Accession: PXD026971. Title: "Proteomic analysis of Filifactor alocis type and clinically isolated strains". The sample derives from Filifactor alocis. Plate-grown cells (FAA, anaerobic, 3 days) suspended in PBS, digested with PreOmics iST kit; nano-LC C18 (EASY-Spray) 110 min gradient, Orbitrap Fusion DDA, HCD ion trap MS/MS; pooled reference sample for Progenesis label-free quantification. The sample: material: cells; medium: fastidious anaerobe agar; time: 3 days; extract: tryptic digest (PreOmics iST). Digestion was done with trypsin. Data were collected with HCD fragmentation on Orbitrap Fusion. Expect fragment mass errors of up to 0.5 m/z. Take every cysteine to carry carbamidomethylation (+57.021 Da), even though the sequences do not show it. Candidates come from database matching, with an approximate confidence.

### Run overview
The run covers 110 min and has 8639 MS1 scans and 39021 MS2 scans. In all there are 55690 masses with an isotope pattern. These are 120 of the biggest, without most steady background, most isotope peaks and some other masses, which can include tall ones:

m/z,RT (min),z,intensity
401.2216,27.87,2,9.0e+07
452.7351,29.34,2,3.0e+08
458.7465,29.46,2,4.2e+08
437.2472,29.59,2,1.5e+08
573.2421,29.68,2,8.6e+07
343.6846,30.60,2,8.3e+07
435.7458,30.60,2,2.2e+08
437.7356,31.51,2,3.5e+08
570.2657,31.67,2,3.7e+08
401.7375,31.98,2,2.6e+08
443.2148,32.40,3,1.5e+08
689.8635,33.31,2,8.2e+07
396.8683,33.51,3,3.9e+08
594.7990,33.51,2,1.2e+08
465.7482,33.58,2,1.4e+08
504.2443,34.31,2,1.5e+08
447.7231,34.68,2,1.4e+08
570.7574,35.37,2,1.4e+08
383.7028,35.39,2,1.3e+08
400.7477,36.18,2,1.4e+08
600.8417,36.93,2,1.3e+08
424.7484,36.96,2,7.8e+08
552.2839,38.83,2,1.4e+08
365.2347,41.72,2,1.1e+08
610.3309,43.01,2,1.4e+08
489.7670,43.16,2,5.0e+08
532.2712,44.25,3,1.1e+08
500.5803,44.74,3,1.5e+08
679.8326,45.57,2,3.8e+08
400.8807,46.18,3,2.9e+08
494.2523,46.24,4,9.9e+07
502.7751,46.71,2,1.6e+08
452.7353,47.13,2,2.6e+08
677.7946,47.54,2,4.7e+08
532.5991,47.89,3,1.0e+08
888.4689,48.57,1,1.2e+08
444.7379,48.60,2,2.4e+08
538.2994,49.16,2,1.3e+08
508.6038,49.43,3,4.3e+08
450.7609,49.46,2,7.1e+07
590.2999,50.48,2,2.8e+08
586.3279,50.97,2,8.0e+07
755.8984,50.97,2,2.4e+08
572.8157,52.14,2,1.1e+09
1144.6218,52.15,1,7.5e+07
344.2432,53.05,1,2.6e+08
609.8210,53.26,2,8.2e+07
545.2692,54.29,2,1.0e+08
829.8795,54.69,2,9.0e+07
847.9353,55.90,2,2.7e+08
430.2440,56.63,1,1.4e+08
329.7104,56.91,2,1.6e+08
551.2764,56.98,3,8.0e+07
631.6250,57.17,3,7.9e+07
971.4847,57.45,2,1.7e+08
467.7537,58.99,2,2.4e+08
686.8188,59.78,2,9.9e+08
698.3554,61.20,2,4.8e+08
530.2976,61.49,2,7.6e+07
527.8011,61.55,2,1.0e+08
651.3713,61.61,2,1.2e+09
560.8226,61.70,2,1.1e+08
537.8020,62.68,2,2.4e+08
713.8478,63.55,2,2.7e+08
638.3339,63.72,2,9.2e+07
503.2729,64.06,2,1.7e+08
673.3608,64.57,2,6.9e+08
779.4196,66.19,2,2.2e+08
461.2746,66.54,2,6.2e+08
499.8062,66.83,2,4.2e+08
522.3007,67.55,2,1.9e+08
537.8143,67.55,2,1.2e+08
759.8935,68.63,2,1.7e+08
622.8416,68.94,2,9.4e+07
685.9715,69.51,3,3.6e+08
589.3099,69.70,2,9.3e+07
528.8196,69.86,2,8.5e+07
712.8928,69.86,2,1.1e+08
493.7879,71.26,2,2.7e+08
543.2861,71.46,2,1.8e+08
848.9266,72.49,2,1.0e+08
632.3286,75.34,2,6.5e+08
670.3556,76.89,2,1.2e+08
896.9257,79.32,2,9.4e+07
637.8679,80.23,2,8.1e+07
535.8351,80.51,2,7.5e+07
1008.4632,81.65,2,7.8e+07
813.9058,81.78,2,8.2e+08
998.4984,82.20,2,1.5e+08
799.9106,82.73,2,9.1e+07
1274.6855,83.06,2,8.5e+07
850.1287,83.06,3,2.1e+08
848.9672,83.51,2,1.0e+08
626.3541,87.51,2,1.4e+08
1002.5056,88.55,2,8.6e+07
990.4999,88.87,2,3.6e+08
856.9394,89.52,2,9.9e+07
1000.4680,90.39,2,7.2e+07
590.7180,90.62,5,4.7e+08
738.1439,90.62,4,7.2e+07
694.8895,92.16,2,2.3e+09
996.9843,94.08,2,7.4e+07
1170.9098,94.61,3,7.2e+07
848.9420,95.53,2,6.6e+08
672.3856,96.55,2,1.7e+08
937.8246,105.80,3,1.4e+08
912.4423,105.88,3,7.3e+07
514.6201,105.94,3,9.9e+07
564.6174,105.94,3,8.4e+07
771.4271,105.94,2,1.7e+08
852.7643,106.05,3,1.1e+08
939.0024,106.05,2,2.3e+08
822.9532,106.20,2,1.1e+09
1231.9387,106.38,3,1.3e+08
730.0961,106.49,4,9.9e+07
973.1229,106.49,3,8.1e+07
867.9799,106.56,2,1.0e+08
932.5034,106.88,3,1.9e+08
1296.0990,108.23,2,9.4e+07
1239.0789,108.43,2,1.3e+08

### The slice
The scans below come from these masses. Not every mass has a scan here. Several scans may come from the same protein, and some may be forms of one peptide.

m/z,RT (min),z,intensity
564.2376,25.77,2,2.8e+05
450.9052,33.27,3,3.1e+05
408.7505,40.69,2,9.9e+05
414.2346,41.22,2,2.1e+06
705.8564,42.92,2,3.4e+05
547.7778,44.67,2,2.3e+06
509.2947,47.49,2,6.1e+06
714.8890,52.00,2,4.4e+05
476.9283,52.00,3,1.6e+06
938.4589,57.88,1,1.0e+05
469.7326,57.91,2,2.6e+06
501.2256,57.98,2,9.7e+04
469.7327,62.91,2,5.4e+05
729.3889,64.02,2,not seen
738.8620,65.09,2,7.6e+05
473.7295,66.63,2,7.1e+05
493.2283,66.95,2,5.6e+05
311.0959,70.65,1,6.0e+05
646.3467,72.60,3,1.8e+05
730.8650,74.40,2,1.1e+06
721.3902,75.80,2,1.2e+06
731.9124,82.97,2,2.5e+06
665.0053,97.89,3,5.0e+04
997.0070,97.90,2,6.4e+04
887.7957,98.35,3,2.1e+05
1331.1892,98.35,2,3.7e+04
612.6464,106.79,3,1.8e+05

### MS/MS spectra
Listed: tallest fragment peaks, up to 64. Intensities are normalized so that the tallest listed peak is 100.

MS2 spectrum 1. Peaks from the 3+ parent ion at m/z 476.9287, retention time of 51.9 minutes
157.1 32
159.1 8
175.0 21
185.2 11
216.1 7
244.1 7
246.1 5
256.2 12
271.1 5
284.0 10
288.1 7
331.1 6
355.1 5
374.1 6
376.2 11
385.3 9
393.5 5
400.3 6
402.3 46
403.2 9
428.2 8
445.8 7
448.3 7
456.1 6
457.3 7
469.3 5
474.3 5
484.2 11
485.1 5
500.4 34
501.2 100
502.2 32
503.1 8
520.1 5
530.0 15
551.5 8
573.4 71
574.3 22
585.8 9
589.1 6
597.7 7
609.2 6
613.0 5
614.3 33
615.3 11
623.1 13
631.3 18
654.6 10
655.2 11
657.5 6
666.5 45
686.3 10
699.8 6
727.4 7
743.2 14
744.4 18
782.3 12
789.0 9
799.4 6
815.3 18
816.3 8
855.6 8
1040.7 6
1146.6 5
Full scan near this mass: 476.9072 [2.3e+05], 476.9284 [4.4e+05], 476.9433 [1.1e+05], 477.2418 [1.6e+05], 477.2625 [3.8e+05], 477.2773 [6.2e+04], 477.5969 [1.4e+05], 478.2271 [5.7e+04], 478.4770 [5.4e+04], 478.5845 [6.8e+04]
Fragment ions: 175.0 y1 | 288.1 y2 | 402.3 y3 | 501.2 y4 | 614.3 y5 | 743.2 y6 | 623.1 y10(2+) | 185.2 b2 | 428.2 b4 | 686.3 b6 | 815.3 b7 | 484.2 y4-NH3 | 157.1 a2 or y1-H2O | 403.2 y3+i | 502.2 y4+i | 615.3 y5+i | 816.3 b7+i
Peptide call: AIKDEEEIVNLR
Match probability: 0.99

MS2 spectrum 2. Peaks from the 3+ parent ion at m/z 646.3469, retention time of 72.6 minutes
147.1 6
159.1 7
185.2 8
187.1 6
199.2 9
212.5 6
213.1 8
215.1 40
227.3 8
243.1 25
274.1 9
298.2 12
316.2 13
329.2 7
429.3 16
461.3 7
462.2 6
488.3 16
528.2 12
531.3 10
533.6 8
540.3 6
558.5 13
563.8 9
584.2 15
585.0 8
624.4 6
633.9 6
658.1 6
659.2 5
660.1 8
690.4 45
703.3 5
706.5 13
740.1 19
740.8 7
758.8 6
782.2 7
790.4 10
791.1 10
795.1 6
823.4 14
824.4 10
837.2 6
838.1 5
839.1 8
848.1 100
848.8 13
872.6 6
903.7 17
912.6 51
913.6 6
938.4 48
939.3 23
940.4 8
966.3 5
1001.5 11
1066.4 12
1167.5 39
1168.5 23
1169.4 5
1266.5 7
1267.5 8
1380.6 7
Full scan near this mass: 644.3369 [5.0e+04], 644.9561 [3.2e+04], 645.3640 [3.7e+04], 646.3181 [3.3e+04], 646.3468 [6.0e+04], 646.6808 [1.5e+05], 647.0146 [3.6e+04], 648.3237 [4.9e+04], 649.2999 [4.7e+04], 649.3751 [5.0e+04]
Fragment ions: 488.3 y4 | 823.4 y7 | 938.4 y8 | 1066.4 y9 | 533.6 y9(2+) | 1167.5 y10 | 584.2 y10(2+) | 1266.5 y11 | 633.9 y11(2+) | 690.4 y12(2+) | 740.1 y13(2+) | 790.4 y14(2+) | 848.1 y15(2+) | 912.6 y16(2+) | 243.1 b2 | 540.3 b5-H2O | 215.1 a2 | 939.3 y8+i | 1168.5 y10+i
Peptide call: IEDTVLVTKDGYDLISR
Match probability: 0.99

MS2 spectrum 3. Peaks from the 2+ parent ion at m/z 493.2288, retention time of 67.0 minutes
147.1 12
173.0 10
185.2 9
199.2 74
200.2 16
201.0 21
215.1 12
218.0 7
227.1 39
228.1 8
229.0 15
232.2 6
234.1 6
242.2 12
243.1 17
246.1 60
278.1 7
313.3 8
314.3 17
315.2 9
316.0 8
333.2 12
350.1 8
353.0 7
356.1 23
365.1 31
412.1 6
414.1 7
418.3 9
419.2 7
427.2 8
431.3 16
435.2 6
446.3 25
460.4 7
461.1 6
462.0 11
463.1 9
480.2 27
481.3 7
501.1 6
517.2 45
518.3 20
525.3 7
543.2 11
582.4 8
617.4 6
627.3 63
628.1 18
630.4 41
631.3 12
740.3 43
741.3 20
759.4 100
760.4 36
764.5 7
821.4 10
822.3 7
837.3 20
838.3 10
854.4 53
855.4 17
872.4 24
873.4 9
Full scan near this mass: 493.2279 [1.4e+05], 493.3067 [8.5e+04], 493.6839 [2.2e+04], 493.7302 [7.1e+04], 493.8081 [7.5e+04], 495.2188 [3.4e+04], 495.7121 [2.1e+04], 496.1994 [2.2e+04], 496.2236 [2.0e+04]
Fragment ions: 147.1 y1 | 278.1 y2 | 365.1 y3 | 480.2 y4 | 627.3 y5 | 314.3 y5(2+) | 740.3 y6 | 854.4 y7 | 246.1 b2 | 229.0 b2-NH3 | 821.4 b7-H2O | 218.0 a2 | 481.3 y4+i | 741.3 y6+i | 855.4 y7+i
Peptide call: MNIFDSMK
Match probability: 0.99

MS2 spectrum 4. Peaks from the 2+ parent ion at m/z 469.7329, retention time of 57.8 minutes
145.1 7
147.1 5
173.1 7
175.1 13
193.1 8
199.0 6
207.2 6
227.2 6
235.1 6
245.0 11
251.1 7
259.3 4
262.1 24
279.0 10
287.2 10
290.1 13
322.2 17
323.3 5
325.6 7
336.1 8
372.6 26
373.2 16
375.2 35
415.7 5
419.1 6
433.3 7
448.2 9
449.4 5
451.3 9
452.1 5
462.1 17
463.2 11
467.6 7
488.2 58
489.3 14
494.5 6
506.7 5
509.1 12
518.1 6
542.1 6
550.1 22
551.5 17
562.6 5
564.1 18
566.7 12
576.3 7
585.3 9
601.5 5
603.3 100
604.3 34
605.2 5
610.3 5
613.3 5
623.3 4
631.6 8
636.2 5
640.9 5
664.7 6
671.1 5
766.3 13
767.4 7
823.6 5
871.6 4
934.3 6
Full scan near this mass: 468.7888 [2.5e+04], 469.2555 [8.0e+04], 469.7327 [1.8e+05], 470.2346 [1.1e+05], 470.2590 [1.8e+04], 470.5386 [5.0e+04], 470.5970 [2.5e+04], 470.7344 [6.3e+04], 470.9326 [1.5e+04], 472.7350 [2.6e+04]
Fragment ions: 175.1 y1 | 262.1 y2 | 375.2 y3 | 488.2 y4 | 603.3 y5 | 766.3 y6 | 173.1 b2 | 336.1 b3 | 564.1 b5 | 585.3 y5-H2O | 145.1 a2 | 489.3 y4+i | 604.3 y5+i | 767.4 y6+i
Peptide call: DGYDLISR
Match probability: 0.99

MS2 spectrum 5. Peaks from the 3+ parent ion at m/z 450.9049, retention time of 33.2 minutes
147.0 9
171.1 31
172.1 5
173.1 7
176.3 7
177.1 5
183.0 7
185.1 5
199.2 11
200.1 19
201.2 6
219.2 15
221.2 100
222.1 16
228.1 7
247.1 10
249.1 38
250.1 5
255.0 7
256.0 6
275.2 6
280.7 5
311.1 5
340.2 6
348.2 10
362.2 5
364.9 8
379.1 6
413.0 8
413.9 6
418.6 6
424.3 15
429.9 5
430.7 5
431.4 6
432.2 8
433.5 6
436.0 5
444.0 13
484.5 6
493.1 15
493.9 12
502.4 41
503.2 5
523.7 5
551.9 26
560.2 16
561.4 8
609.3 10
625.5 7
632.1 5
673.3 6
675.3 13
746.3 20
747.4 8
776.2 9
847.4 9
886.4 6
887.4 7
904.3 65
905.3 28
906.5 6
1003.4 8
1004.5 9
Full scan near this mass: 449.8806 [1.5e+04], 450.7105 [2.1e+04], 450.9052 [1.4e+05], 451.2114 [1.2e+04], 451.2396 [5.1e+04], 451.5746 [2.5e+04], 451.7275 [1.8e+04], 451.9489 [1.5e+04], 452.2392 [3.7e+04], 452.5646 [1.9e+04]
Fragment ions: 147.0 y1 | 275.2 y2 | 560.2 y4 | 280.7 y4(2+) | 675.3 y5 | 746.3 y6 | 847.4 y7 | 424.3 y7(2+) | 904.3 y8 | 1003.4 y9 | 502.4 y9(2+) | 551.9 y10(2+) | 625.5 y11(2+) | 249.1 b2 | 348.2 b3 | 886.4 y8-H2O | 221.2 a2 | 747.4 y6+i | 905.3 y8+i
Peptide call: TFVVGTADERQK
Match probability: 0.99

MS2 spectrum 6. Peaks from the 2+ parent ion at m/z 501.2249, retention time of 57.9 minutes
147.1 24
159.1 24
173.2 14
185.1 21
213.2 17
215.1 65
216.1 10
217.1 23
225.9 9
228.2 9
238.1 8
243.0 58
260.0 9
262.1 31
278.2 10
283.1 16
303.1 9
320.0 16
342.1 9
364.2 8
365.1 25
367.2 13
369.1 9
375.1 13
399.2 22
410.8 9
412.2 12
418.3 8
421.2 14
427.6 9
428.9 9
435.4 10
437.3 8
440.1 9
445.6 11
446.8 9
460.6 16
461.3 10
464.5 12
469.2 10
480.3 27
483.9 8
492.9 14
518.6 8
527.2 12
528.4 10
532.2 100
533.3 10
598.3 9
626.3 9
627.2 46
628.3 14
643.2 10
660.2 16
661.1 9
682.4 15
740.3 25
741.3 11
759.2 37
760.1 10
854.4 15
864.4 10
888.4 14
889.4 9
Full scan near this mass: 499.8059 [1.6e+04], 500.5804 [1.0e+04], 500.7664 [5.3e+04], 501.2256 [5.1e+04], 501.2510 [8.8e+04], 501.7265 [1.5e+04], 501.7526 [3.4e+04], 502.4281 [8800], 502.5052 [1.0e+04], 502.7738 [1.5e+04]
Relative to scan 3, this peptide measures about 15.99 Da heavier. The peaks in common include scan 3's y1, y2, y3, y4, y5, y6 and y7. Shifted by that mass: that scan's b2 to 262.1.
Fragment ions: 147.1 y1 | 278.2 y2 | 365.1 y3 | 480.3 y4 | 627.2 y5 | 740.3 y6 | 854.4 y7 | 262.1 b2 | 375.1 b3 | 628.3 y5+i | 741.3 y6+i
Peptide call: M(ox)NIFDSMK
Match probability: 0.99

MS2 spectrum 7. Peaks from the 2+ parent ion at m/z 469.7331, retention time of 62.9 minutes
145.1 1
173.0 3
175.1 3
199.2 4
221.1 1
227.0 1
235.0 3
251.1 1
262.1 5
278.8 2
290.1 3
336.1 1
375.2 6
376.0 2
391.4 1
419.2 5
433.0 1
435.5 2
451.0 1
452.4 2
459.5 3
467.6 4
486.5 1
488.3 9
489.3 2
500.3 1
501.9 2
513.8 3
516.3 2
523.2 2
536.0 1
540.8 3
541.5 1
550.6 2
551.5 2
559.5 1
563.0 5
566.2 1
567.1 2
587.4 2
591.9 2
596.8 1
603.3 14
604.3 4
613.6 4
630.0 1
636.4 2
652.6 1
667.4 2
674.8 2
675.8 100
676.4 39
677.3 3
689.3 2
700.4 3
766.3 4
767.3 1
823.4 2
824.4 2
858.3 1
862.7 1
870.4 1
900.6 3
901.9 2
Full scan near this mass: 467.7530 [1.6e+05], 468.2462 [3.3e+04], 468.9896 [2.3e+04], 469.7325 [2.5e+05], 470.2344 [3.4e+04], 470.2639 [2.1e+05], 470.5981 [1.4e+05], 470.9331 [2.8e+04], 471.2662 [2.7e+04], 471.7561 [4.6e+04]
The same precursor as scan 4, but 5 min later. Recurring here: scan 4's b2, y1, y2, y3, y4, y5 and y6.
Fragment ions: 175.1 y1 | 262.1 y2 | 375.2 y3 | 488.3 y4 | 603.3 y5 | 766.3 y6 | 173.0 b2 | 677.3 b6 | 376.0 y3+i | 489.3 y4+i | 604.3 y5+i | 767.3 y6+i
Peptide call: DGYDLISR
Match probability: 0.90

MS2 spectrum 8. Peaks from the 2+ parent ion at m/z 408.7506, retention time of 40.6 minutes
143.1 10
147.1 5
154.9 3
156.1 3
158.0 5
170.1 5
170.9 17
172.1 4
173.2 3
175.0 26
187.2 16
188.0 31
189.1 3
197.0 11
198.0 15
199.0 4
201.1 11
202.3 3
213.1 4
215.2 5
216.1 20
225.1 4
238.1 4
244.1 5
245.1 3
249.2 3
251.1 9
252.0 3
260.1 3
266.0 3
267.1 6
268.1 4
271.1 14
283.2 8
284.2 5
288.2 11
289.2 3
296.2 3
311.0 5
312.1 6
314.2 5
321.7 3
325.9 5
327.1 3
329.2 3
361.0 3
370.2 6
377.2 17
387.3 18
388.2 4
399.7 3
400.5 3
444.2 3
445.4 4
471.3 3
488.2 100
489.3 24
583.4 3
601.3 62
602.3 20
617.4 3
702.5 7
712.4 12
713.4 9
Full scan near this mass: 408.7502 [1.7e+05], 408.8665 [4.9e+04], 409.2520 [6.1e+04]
Fragment ions: 175.0 y1 | 288.2 y2 | 387.3 y3 | 488.2 y4 | 601.3 y5 | 702.5 y6 | 216.1 b2 | 329.2 b3 | 271.1 y2-NH3 | 370.2 y3-NH3 | 471.3 y4-NH3 | 583.4 y5-H2O | 198.0 b2-H2O | 312.1 b3-NH3 | 188.0 a2 | 388.2 y3+i | 489.3 y4+i | 602.3 y5+i
Peptide call: NTITVLR
Match probability: 0.99

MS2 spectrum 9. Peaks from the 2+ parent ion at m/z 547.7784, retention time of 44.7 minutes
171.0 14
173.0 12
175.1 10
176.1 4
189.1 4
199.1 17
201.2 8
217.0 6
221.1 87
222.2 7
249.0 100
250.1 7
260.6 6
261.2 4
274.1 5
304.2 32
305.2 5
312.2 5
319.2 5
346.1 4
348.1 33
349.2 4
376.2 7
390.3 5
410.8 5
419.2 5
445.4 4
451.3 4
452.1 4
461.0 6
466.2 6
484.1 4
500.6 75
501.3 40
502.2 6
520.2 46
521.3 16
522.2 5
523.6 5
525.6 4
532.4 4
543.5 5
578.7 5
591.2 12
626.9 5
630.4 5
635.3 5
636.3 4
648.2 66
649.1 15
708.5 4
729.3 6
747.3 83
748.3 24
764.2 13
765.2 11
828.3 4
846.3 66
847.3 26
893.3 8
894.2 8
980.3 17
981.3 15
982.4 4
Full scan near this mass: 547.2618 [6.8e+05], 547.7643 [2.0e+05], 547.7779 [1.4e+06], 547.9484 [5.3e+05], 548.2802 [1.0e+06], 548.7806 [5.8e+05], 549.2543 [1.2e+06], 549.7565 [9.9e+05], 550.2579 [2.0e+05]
Compared with scan 5, the neutral mass is about 256.15 Da lighter. The peaks in common include scan 5's b2 and b3. Moved by the same mass: that scan's y4 to 304.2 (y2 here), y7 to 591.2 (y5 here), y8 to 648.2 (y6 here), y9 to 747.3 (y7 here).
Fragment ions: 175.1 y1 | 304.2 y2 | 591.2 y5 | 648.2 y6 | 747.3 y7 | 846.3 y8 | 249.0 b2 | 348.1 b3 | 729.3 y7-H2O | 828.3 y8-H2O | 221.1 a2 | 649.1 y6+i | 748.3 y7+i | 847.3 y8+i
Peptide call: TFVVGTADER
Match probability: 0.98

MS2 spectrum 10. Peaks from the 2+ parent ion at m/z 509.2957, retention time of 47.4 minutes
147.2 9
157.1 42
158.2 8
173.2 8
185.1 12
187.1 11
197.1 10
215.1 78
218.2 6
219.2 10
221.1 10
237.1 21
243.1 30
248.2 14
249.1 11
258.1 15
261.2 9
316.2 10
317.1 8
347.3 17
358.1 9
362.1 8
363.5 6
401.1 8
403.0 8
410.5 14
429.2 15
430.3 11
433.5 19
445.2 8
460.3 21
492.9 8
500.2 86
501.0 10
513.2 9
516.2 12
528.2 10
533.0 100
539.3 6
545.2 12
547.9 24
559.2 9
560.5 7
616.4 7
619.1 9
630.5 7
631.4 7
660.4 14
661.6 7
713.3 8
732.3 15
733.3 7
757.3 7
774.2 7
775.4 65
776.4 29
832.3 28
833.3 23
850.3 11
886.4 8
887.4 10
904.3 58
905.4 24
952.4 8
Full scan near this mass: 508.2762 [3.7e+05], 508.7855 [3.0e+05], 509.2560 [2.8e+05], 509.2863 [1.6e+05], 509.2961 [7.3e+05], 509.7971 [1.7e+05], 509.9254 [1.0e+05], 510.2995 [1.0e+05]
Compared with scan 2, this peptide measures about 919.44 Da lighter. Shared peaks include that scan's b2. Moved by the same mass: that scan's y9 to 147.2 (y1 here), y10 to 248.2 (y2 here), y11 to 347.3 (y3 here).
Fragment ions: 147.2 y1 | 248.2 y2 | 347.3 y3 | 460.3 y4 | 660.4 y6 | 775.4 y7 | 904.3 y8 | 243.1 b2 | 358.1 b3 | 887.4 y8-NH3 | 215.1 a2 | 500.2 parent-H2O(2+) | 661.6 y6+i | 776.4 y7+i | 905.4 y8+i
Peptide call: IEDTVLVTK
Match probability: 0.99

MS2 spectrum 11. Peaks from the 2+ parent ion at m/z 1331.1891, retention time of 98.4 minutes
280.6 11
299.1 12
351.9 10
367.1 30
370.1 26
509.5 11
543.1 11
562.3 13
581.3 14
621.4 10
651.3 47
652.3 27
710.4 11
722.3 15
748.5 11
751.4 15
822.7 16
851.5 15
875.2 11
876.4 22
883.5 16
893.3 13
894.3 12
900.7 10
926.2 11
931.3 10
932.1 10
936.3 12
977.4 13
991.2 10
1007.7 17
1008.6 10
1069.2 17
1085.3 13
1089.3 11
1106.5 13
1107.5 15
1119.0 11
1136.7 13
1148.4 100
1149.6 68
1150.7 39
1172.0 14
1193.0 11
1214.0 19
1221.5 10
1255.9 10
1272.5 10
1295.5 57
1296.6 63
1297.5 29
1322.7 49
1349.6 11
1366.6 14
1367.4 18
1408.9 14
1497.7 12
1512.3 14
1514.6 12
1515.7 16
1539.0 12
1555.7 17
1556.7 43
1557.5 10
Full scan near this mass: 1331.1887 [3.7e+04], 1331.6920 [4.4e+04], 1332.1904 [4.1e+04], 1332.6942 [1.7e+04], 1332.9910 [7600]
Fragment ions: 367.1 y3 | 722.3 y7 | 851.5 y8 | 1148.4 y11 | 1295.5 y12 | 1408.9 y13 | 1555.7 y14 | 977.4 y18(2+) | 370.1 b4 | 893.3 b10 | 1007.7 b11 | 1106.5 b12 | 1366.6 b14 | 562.3 b6-H2O | 876.4 b10-NH3 | 1349.6 b14-NH3 | 651.3 y6 or b7 | 1008.6 b11+i | 1149.6 y11+i
Peptide call: APNSPIAGNANVFIFPSLEAGNIGYK
Match probability: 0.99

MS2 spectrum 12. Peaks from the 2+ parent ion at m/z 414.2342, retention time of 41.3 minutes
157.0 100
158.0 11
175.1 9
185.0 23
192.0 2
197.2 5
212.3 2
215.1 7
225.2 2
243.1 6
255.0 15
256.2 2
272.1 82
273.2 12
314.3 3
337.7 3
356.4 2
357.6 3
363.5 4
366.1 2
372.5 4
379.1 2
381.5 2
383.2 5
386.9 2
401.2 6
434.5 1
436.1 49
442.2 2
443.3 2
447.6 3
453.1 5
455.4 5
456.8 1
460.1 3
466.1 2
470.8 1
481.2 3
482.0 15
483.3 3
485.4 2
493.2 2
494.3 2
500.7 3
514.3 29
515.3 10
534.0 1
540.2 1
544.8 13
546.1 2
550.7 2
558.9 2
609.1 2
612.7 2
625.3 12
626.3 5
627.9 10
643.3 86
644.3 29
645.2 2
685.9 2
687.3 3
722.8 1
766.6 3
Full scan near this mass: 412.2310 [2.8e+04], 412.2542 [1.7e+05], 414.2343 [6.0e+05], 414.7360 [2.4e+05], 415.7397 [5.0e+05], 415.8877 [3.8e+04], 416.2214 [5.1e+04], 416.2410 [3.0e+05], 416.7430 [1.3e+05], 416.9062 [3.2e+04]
Fragment ions: 175.1 y1 | 272.1 y2 | 401.2 y3 | 514.3 y4 | 643.3 y5 | 185.0 b2 | 314.3 b3 | 255.0 y2-NH3 | 383.2 y3-H2O | 157.0 a2 | 625.3 y5-H2O or a6 | 515.3 y4+i | 644.3 y5+i
Peptide call: AIELEPR
Match probability: 0.95

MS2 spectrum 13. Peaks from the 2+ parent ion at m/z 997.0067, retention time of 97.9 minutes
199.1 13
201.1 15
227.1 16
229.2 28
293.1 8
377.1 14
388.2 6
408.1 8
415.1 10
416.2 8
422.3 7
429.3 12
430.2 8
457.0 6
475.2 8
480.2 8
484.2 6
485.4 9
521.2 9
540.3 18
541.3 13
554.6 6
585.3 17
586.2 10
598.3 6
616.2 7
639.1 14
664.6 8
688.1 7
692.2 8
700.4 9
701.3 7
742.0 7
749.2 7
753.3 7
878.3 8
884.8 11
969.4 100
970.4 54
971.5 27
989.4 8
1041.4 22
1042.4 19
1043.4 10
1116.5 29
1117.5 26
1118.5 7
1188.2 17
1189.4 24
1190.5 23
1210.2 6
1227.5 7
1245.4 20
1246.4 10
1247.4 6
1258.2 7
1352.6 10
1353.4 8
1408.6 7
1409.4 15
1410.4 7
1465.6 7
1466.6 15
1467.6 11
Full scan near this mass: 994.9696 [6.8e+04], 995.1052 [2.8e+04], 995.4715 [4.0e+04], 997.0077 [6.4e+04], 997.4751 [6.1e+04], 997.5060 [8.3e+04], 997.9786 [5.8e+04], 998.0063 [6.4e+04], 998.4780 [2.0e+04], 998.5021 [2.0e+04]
Fragment ions: 377.1 y3 | 540.3 y4 | 639.1 y5 | 1041.4 y9 | 521.2 y9(2+) | 1465.6 y12 | 227.1 b2 | 429.3 b4 | 199.1 a2
Peptide call: LLSDVNYFGTMLVYTEK
Match probability: 0.90

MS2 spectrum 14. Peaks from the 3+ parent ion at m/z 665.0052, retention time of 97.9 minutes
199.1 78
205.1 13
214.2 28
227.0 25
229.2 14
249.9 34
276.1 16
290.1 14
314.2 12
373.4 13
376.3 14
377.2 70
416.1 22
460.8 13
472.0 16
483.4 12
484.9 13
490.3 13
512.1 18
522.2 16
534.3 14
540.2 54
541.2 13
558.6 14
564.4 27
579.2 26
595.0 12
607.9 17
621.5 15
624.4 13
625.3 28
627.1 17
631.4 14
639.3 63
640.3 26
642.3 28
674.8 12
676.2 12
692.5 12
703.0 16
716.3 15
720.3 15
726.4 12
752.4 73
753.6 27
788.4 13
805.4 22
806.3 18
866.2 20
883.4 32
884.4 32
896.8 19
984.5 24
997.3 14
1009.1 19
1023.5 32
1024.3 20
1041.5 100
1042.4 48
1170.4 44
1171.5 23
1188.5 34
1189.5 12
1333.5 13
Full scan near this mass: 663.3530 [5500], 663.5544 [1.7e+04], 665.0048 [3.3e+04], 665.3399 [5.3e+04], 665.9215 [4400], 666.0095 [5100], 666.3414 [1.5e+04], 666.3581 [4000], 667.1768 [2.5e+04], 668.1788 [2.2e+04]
The same neutral mass as scan 13, in a different charge state and at about the same time. Recurring here: scan 13's b2, y3, y4, y5 and y9.
Fragment ions: 276.1 y2 | 377.2 y3 | 540.2 y4 | 639.3 y5 | 752.4 y6 | 883.4 y7 | 984.5 y8 | 1041.5 y9 | 1188.5 y10 | 595.0 y10(2+) | 676.2 y11(2+) | 227.0 b2 | 314.2 b3 | 642.3 b6 | 805.4 b7 | 621.5 b11(2+) | 522.2 y4-H2O | 625.3 b6-NH3 | 788.4 b7-NH3 | 199.1 a2 | 541.2 y4+i | 640.3 y5+i | 753.6 y6+i | 1042.4 y9+i | 1189.5 y10+i
Peptide call: LLSDVNYFGTMLVYTEK
Match probability: 0.99

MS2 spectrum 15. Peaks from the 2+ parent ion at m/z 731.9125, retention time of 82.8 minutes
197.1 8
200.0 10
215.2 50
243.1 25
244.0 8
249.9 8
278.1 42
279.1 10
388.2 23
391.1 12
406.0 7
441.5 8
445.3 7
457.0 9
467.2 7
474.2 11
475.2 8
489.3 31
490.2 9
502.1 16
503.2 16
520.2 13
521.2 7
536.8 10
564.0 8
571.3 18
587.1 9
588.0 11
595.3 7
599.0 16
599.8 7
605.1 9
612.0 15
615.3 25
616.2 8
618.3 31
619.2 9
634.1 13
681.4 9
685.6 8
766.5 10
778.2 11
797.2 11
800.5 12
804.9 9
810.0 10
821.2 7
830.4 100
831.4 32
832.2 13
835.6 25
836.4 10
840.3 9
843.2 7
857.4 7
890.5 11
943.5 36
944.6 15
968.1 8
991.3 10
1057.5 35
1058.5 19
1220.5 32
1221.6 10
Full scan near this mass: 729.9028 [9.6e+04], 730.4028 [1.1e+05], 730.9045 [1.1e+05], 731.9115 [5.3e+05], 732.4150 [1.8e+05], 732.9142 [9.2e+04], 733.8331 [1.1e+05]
Fragment ions: 388.2 y3 | 489.3 y4 | 618.3 y5 | 830.4 y7 | 943.5 y8 | 1057.5 y9 | 1220.5 y10 | 243.1 b2 | 520.2 b4 | 502.1 b4-H2O | 615.3 b5-H2O | 215.2 a2 | 490.2 y4+i | 619.2 y5+i | 831.4 y7+i | 944.6 y8+i | 1221.6 y10+i
Peptide call: ELYNIVLETQLK
Match probability: 0.99

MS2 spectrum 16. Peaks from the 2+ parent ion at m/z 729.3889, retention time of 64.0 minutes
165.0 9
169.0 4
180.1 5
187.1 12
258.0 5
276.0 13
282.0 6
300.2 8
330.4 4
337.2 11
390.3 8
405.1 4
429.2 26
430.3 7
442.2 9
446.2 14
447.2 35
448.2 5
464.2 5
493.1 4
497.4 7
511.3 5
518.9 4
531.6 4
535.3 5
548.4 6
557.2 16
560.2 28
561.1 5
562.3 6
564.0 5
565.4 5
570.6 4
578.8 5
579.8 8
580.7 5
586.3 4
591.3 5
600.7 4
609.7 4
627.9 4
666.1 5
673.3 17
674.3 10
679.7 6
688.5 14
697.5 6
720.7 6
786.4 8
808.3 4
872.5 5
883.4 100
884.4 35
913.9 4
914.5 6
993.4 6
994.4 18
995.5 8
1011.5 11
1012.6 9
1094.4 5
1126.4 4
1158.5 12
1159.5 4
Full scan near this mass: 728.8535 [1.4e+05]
Fragment ions: 276.0 y2 | 390.3 y3 | 560.2 y5 | 673.3 y6 | 337.2 y6(2+) | 786.4 y7 | 883.4 y8 | 442.2 y8(2+) | 1158.5 y10 | 579.8 y10(2+) | 187.1 b2 | 300.2 b3 | 258.0 y2-H2O | 169.0 b2-H2O | 282.0 b3-H2O | 557.2 b5-H2O | 429.2 b4-H2O or y4-H2O | 447.2 y4 or b4 | 994.4 b9-NH3 or y9-NH3 | 1011.5 y9 or b9 | 561.1 y5+i | 884.4 y8+i | 1159.5 y10+i
Peptide call: EGIM(ox)QPILLGNEK
Match probability: 0.99

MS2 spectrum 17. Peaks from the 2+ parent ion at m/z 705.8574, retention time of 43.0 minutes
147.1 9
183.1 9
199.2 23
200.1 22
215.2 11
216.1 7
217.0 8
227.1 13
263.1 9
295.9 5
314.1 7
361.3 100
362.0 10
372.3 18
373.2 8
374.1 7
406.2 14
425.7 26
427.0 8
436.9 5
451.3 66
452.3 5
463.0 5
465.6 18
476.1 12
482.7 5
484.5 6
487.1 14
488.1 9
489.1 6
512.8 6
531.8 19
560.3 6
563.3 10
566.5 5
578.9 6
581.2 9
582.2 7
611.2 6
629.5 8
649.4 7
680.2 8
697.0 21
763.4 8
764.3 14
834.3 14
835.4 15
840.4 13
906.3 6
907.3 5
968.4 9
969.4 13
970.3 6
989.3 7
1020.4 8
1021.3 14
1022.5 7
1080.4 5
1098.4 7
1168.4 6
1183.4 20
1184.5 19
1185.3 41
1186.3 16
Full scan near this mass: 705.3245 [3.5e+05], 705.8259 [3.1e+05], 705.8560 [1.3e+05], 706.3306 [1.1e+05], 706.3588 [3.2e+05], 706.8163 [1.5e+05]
Fragment ions: 147.1 y1 | 361.3 y3 | 581.2 y5 | 680.2 y6 | 840.4 y7 | 968.4 y8 | 1183.4 y10 | 563.3 y5-H2O | 697.0 parent-H2O(2+) | 1184.5 y10+i
Peptide call: QVSQQCVGYTIK
Match probability: 0.70

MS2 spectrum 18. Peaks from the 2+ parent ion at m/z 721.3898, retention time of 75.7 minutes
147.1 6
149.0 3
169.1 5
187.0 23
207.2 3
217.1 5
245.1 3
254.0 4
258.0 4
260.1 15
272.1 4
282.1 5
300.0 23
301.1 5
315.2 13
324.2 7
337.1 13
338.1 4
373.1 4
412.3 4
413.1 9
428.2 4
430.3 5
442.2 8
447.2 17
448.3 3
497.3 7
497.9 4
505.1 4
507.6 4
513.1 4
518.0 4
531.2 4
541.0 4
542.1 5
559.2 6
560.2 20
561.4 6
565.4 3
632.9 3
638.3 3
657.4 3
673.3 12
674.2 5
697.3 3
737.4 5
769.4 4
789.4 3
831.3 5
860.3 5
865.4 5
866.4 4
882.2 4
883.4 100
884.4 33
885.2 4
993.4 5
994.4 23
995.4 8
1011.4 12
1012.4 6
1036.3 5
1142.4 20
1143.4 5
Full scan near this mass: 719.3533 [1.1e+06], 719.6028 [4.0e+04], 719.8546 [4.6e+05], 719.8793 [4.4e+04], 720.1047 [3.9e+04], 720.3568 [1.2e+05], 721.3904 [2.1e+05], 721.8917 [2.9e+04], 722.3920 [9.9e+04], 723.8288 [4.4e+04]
Compared with scan 16, the neutral mass is about 16.00 Da lighter. Recurring here: that scan's b2, b3, y5, y6, y6(2+), y8 and y8(2+). Moved by the same mass: that scan's y10 to 1142.4.
Fragment ions: 147.1 y1 | 447.2 y4 | 560.2 y5 | 673.3 y6 | 337.1 y6(2+) | 883.4 y8 | 442.2 y8(2+) | 1011.4 y9 | 1142.4 y10 | 187.0 b2 | 300.0 b3 | 559.2 b5 | 995.4 b9 | 258.0 y2-H2O | 373.1 y3-NH3 | 994.4 y9-NH3 | 169.1 b2-H2O | 282.1 b3-H2O | 413.1 b4-H2O | 542.1 b5-NH3 | 638.3 b6-H2O | 272.1 a3 | 531.2 a5 | 448.3 y4+i | 561.4 y5+i | 674.2 y6+i | 884.4 y8+i | 1012.4 y9+i | 1143.4 y10+i
Peptide call: EGIMQPILLGNEK
Match probability: 0.99

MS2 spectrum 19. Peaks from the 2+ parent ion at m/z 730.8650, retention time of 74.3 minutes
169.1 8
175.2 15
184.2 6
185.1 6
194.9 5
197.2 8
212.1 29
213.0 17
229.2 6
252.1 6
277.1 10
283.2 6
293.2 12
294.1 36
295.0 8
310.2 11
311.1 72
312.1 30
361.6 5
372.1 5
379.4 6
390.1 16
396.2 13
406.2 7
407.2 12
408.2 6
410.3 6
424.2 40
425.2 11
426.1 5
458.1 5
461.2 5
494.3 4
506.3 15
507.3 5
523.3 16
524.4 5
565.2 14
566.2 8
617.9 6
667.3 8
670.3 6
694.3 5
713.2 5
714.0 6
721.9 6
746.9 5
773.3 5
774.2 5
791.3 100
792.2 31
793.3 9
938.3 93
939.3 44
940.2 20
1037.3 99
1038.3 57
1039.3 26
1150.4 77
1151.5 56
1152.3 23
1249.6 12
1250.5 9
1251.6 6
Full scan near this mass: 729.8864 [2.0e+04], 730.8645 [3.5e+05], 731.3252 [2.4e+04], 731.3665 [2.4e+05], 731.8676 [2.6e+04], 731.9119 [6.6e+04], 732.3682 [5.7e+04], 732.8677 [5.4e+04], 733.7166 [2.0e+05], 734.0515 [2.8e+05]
Fragment ions: 175.2 y1 | 565.2 y5 | 694.3 y6 | 791.3 y7 | 938.3 y8 | 1037.3 y9 | 1150.4 y10 | 1249.6 y11 | 212.1 b2 | 311.1 b3 | 424.2 b4 | 523.3 b5 | 670.3 b6 | 773.3 y7-H2O | 194.9 b2-NH3 | 293.2 b3-H2O | 294.1 b3-NH3 | 406.2 b4-H2O | 407.2 b4-NH3 | 506.3 b5-NH3 | 184.2 a2 | 283.2 a3 | 396.2 a4 or y7(2+) | 721.9 parent-H2O(2+) | 425.2 b4+i | 507.3 b5-NH3+i | 524.4 b5+i | 792.2 y7+i | 939.3 y8+i | 1038.3 y9+i | 1151.5 y10+i | 1250.5 y11+i
Peptide call: NPVIVFPEGMSDR
Match probability: 0.99

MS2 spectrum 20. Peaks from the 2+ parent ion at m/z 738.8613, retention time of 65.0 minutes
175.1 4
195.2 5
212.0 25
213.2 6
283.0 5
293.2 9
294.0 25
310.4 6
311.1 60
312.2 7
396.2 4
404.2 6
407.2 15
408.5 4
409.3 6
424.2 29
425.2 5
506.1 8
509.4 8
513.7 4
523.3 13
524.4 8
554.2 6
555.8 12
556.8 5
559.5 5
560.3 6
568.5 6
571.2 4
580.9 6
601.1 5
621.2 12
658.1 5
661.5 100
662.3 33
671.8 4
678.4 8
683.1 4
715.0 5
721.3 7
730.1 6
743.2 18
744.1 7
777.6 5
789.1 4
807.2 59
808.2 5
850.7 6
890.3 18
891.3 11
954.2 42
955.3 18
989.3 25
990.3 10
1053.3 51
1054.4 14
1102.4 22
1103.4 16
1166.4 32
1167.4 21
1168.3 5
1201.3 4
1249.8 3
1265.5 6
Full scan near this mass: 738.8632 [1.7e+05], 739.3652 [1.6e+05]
Against scan 19, the neutral mass is about 15.99 Da heavier. The peaks in common include scan 19's b2, b3, b4, b5 and y1. Moved by the same mass: that scan's y7 to 807.2, y8 to 954.2, y9 to 1053.3, y10 to 1166.4, y11 to 1265.5.
Fragment ions: 175.1 y1 | 807.2 y7 | 404.2 y7(2+) | 954.2 y8 | 1053.3 y9 | 1166.4 y10 | 1265.5 y11 | 212.0 b2 | 311.1 b3 | 424.2 b4 | 523.3 b5 | 293.2 b3-H2O | 294.0 b3-NH3 | 407.2 b4-NH3 | 396.2 a4 | 506.1 y4-H2O or b5-NH3 | 425.2 b4+i | 808.2 y7+i | 955.3 y8+i | 1054.4 y9+i | 1167.4 y10+i
Peptide call: NPVIVFPEGM(ox)SDR
Match probability: 0.99

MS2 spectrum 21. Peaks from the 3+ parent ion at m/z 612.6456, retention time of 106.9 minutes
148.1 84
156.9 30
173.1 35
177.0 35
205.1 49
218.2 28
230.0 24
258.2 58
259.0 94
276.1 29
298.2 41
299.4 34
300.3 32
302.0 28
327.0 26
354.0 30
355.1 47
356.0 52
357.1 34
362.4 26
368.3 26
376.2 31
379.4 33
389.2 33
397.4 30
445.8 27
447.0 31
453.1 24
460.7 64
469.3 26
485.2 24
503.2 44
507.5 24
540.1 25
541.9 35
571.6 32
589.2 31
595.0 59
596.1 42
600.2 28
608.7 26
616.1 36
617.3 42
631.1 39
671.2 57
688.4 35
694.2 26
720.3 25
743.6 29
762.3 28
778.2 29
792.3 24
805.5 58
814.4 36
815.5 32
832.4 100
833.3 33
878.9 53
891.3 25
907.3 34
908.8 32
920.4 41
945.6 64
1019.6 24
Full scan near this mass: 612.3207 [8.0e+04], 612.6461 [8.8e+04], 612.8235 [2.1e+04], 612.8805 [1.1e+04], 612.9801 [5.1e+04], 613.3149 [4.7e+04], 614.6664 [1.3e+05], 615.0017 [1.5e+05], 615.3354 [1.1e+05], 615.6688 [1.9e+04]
Fragment ions: 148.1 y1 | 276.1 y2 | 389.2 y3 | 778.2 y7 | 891.3 y8 | 298.2 b3 | 617.3 b6 | 688.4 b7 | 832.4 b9 | 945.6 b10 | 616.1 b13(2+) | 833.3 b9+i
Peptide call: LALFTAASGILGDGCIQE
Match probability: 0.99

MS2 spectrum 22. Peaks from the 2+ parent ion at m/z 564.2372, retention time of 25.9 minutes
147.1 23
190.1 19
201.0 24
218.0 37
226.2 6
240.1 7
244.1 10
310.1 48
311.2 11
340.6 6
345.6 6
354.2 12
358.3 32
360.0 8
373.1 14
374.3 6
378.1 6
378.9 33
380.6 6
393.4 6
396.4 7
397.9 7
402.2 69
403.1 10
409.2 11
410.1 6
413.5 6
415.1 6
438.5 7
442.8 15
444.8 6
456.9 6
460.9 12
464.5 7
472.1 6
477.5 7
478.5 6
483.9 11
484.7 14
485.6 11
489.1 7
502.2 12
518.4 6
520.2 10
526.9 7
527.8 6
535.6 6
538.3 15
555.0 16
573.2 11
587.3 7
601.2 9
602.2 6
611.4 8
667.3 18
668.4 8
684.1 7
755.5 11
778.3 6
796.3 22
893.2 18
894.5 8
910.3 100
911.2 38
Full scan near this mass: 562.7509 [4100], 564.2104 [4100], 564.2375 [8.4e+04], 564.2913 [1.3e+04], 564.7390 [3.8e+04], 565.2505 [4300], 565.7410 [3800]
Fragment ions: 147.1 y1 | 310.1 y2 | 409.2 y3 | 538.3 y4 | 667.3 y5 | 796.3 y6 | 910.3 y7 | 218.0 b2 | 778.3 y6-H2O | 201.0 b2-NH3 | 573.2 b5-NH3 | 190.1 a2 | 668.4 y5+i | 911.2 y7+i
Peptide call: GCNEEEVYK
Match probability: 0.99

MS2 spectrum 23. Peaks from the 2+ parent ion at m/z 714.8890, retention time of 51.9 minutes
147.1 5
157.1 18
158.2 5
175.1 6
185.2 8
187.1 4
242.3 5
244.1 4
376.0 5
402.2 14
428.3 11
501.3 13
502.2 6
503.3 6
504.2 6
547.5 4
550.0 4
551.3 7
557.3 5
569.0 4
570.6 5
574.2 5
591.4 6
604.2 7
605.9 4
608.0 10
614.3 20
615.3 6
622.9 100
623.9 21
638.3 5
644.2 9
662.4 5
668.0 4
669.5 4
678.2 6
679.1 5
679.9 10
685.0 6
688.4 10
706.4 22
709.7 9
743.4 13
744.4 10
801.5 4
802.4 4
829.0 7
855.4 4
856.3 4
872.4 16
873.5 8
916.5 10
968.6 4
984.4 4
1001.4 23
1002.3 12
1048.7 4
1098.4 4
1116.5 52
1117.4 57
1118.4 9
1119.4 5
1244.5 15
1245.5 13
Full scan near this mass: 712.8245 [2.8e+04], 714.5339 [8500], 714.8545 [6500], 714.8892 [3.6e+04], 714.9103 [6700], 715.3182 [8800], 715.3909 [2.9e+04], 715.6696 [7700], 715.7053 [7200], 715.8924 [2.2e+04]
Same neutral mass as scan 1, in a different charge state and at about the same time. The peaks in common include that scan's b2, b4, y1, y3, y4, y5, y6 and y10(2+).
Fragment ions: 175.1 y1 | 402.2 y3 | 501.3 y4 | 614.3 y5 | 743.4 y6 | 872.4 y7 | 1001.4 y8 | 1116.5 y9 | 1244.5 y10 | 622.9 y10(2+) | 185.2 b2 | 428.3 b4 | 557.3 b5 | 855.4 y7-NH3 | 984.4 y8-NH3 | 1098.4 y9-H2O | 157.1 a2 or y1-H2O | 502.2 y4+i | 615.3 y5+i | 873.5 y7+i | 1002.3 y8+i | 1245.5 y10+i
Peptide call: AIKDEEEIVNLR
Match probability: 0.99

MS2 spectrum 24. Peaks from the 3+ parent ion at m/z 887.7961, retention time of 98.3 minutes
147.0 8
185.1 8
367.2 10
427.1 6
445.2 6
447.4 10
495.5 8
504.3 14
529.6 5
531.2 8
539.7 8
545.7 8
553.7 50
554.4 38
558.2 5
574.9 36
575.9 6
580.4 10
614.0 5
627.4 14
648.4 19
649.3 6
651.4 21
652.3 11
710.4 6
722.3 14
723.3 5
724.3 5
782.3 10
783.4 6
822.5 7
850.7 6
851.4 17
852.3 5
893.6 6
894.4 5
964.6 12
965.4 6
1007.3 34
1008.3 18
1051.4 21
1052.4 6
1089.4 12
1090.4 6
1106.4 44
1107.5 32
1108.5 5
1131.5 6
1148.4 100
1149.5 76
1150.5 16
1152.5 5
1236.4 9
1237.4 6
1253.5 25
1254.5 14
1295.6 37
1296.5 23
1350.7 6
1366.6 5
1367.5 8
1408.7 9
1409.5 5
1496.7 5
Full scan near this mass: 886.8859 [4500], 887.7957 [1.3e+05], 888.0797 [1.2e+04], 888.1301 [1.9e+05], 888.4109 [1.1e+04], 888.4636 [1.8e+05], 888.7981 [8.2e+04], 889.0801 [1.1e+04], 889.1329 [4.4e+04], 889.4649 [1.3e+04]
Same neutral mass as scan 11, at another charge and at about the same time. Recurring here: scan 11's b12, b14, y3, y7, y8, y11, y12 and y13.
Fragment ions: 147.0 y1 | 367.2 y3 | 722.3 y7 | 851.4 y8 | 964.6 y9 | 1051.4 y10 | 1148.4 y11 | 574.9 y11(2+) | 1295.6 y12 | 648.4 y12(2+) | 1408.7 y13 | 580.4 b6 | 822.5 b9 | 893.6 b10 | 447.4 b10(2+) | 1007.3 b11 | 504.3 b11(2+) | 1106.4 b12 | 553.7 b12(2+) | 1253.5 b13 | 627.4 b13(2+) | 1366.6 b14 | 1131.5 y11-NH3 | 1496.7 b15-NH3 | 651.4 y6 or b7 | 723.3 y7+i | 852.3 y8+i | 965.4 y9+i | 1008.3 b11+i | 1052.4 y10+i | 1107.5 b12+i | 1149.5 y11+i | 1254.5 b13+i | 1296.5 y12+i | 1409.5 y13+i
Peptide call: APNSPIAGNANVFIFPSLEAGNIGYK
Match probability: 0.99

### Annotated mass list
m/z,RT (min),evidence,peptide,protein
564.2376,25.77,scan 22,GCNEEEVYK,pta
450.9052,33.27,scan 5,TFVVGTADERQK,Creatinase (D6GTU9)
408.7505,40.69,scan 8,NTITVLR,Creatinase (D6GTU9)
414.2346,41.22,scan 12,AIELEPR,pta
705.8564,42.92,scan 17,QVSQQCVGYTIK (uncertain),"Creatinase (D6GTU9), if the peptide is right"
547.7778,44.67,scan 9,TFVVGTADER,Creatinase (D6GTU9)
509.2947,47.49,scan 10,IEDTVLVTK,Creatinase (D6GTU9)
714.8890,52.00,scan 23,AIKDEEEIVNLR,Creatinase (D6GTU9)
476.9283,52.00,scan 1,AIKDEEEIVNLR,Creatinase (D6GTU9)
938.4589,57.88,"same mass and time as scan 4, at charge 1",DGYDLISR,Creatinase (D6GTU9)
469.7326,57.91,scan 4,DGYDLISR,Creatinase (D6GTU9)
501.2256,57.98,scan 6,M(ox)NIFDSMK,pta
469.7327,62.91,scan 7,DGYDLISR,Creatinase (D6GTU9)
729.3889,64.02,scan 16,EGIM(ox)QPILLGNEK,pta
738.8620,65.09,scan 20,NPVIVFPEGM(ox)SDR,pta
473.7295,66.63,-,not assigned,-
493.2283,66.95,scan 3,MNIFDSMK,pta
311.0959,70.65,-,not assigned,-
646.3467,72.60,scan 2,IEDTVLVTKDGYDLISR,Creatinase (D6GTU9)
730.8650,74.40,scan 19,NPVIVFPEGMSDR,pta
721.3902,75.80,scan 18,EGIMQPILLGNEK,pta
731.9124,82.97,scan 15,ELYNIVLETQLK,Creatinase (D6GTU9)
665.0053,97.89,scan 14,LLSDVNYFGTMLVYTEK,pta
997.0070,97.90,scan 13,LLSDVNYFGTMLVYTEK,pta
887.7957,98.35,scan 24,APNSPIAGNANVFIFPSLEAGNIGYK,pta
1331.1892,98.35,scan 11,APNSPIAGNANVFIFPSLEAGNIGYK,pta
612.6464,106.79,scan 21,LALFTAASGILGDGCIQE,pta

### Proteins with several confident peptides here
- Scans 1, 2, 4, 5, 7, 8, 9, 10, 15 and 23: 8 peptides of Creatinase (HMPREF0389_01538, D6GTU9). These scans cover residues 118-136, 226-249 and 328-344 of its 353 residues. Scan 17 may belong here too.
- Scans 3, 6, 11, 12, 13, 14, 16, 18, 19, 20, 21, 22 and 24: 8 peptides of Phosphate acetyltransferase (pta, D6GQG5). These scans cover residues 1-8, 15-27, 38-50, 101-117, 191-197, 252-277 and 305-331 of its 331 residues.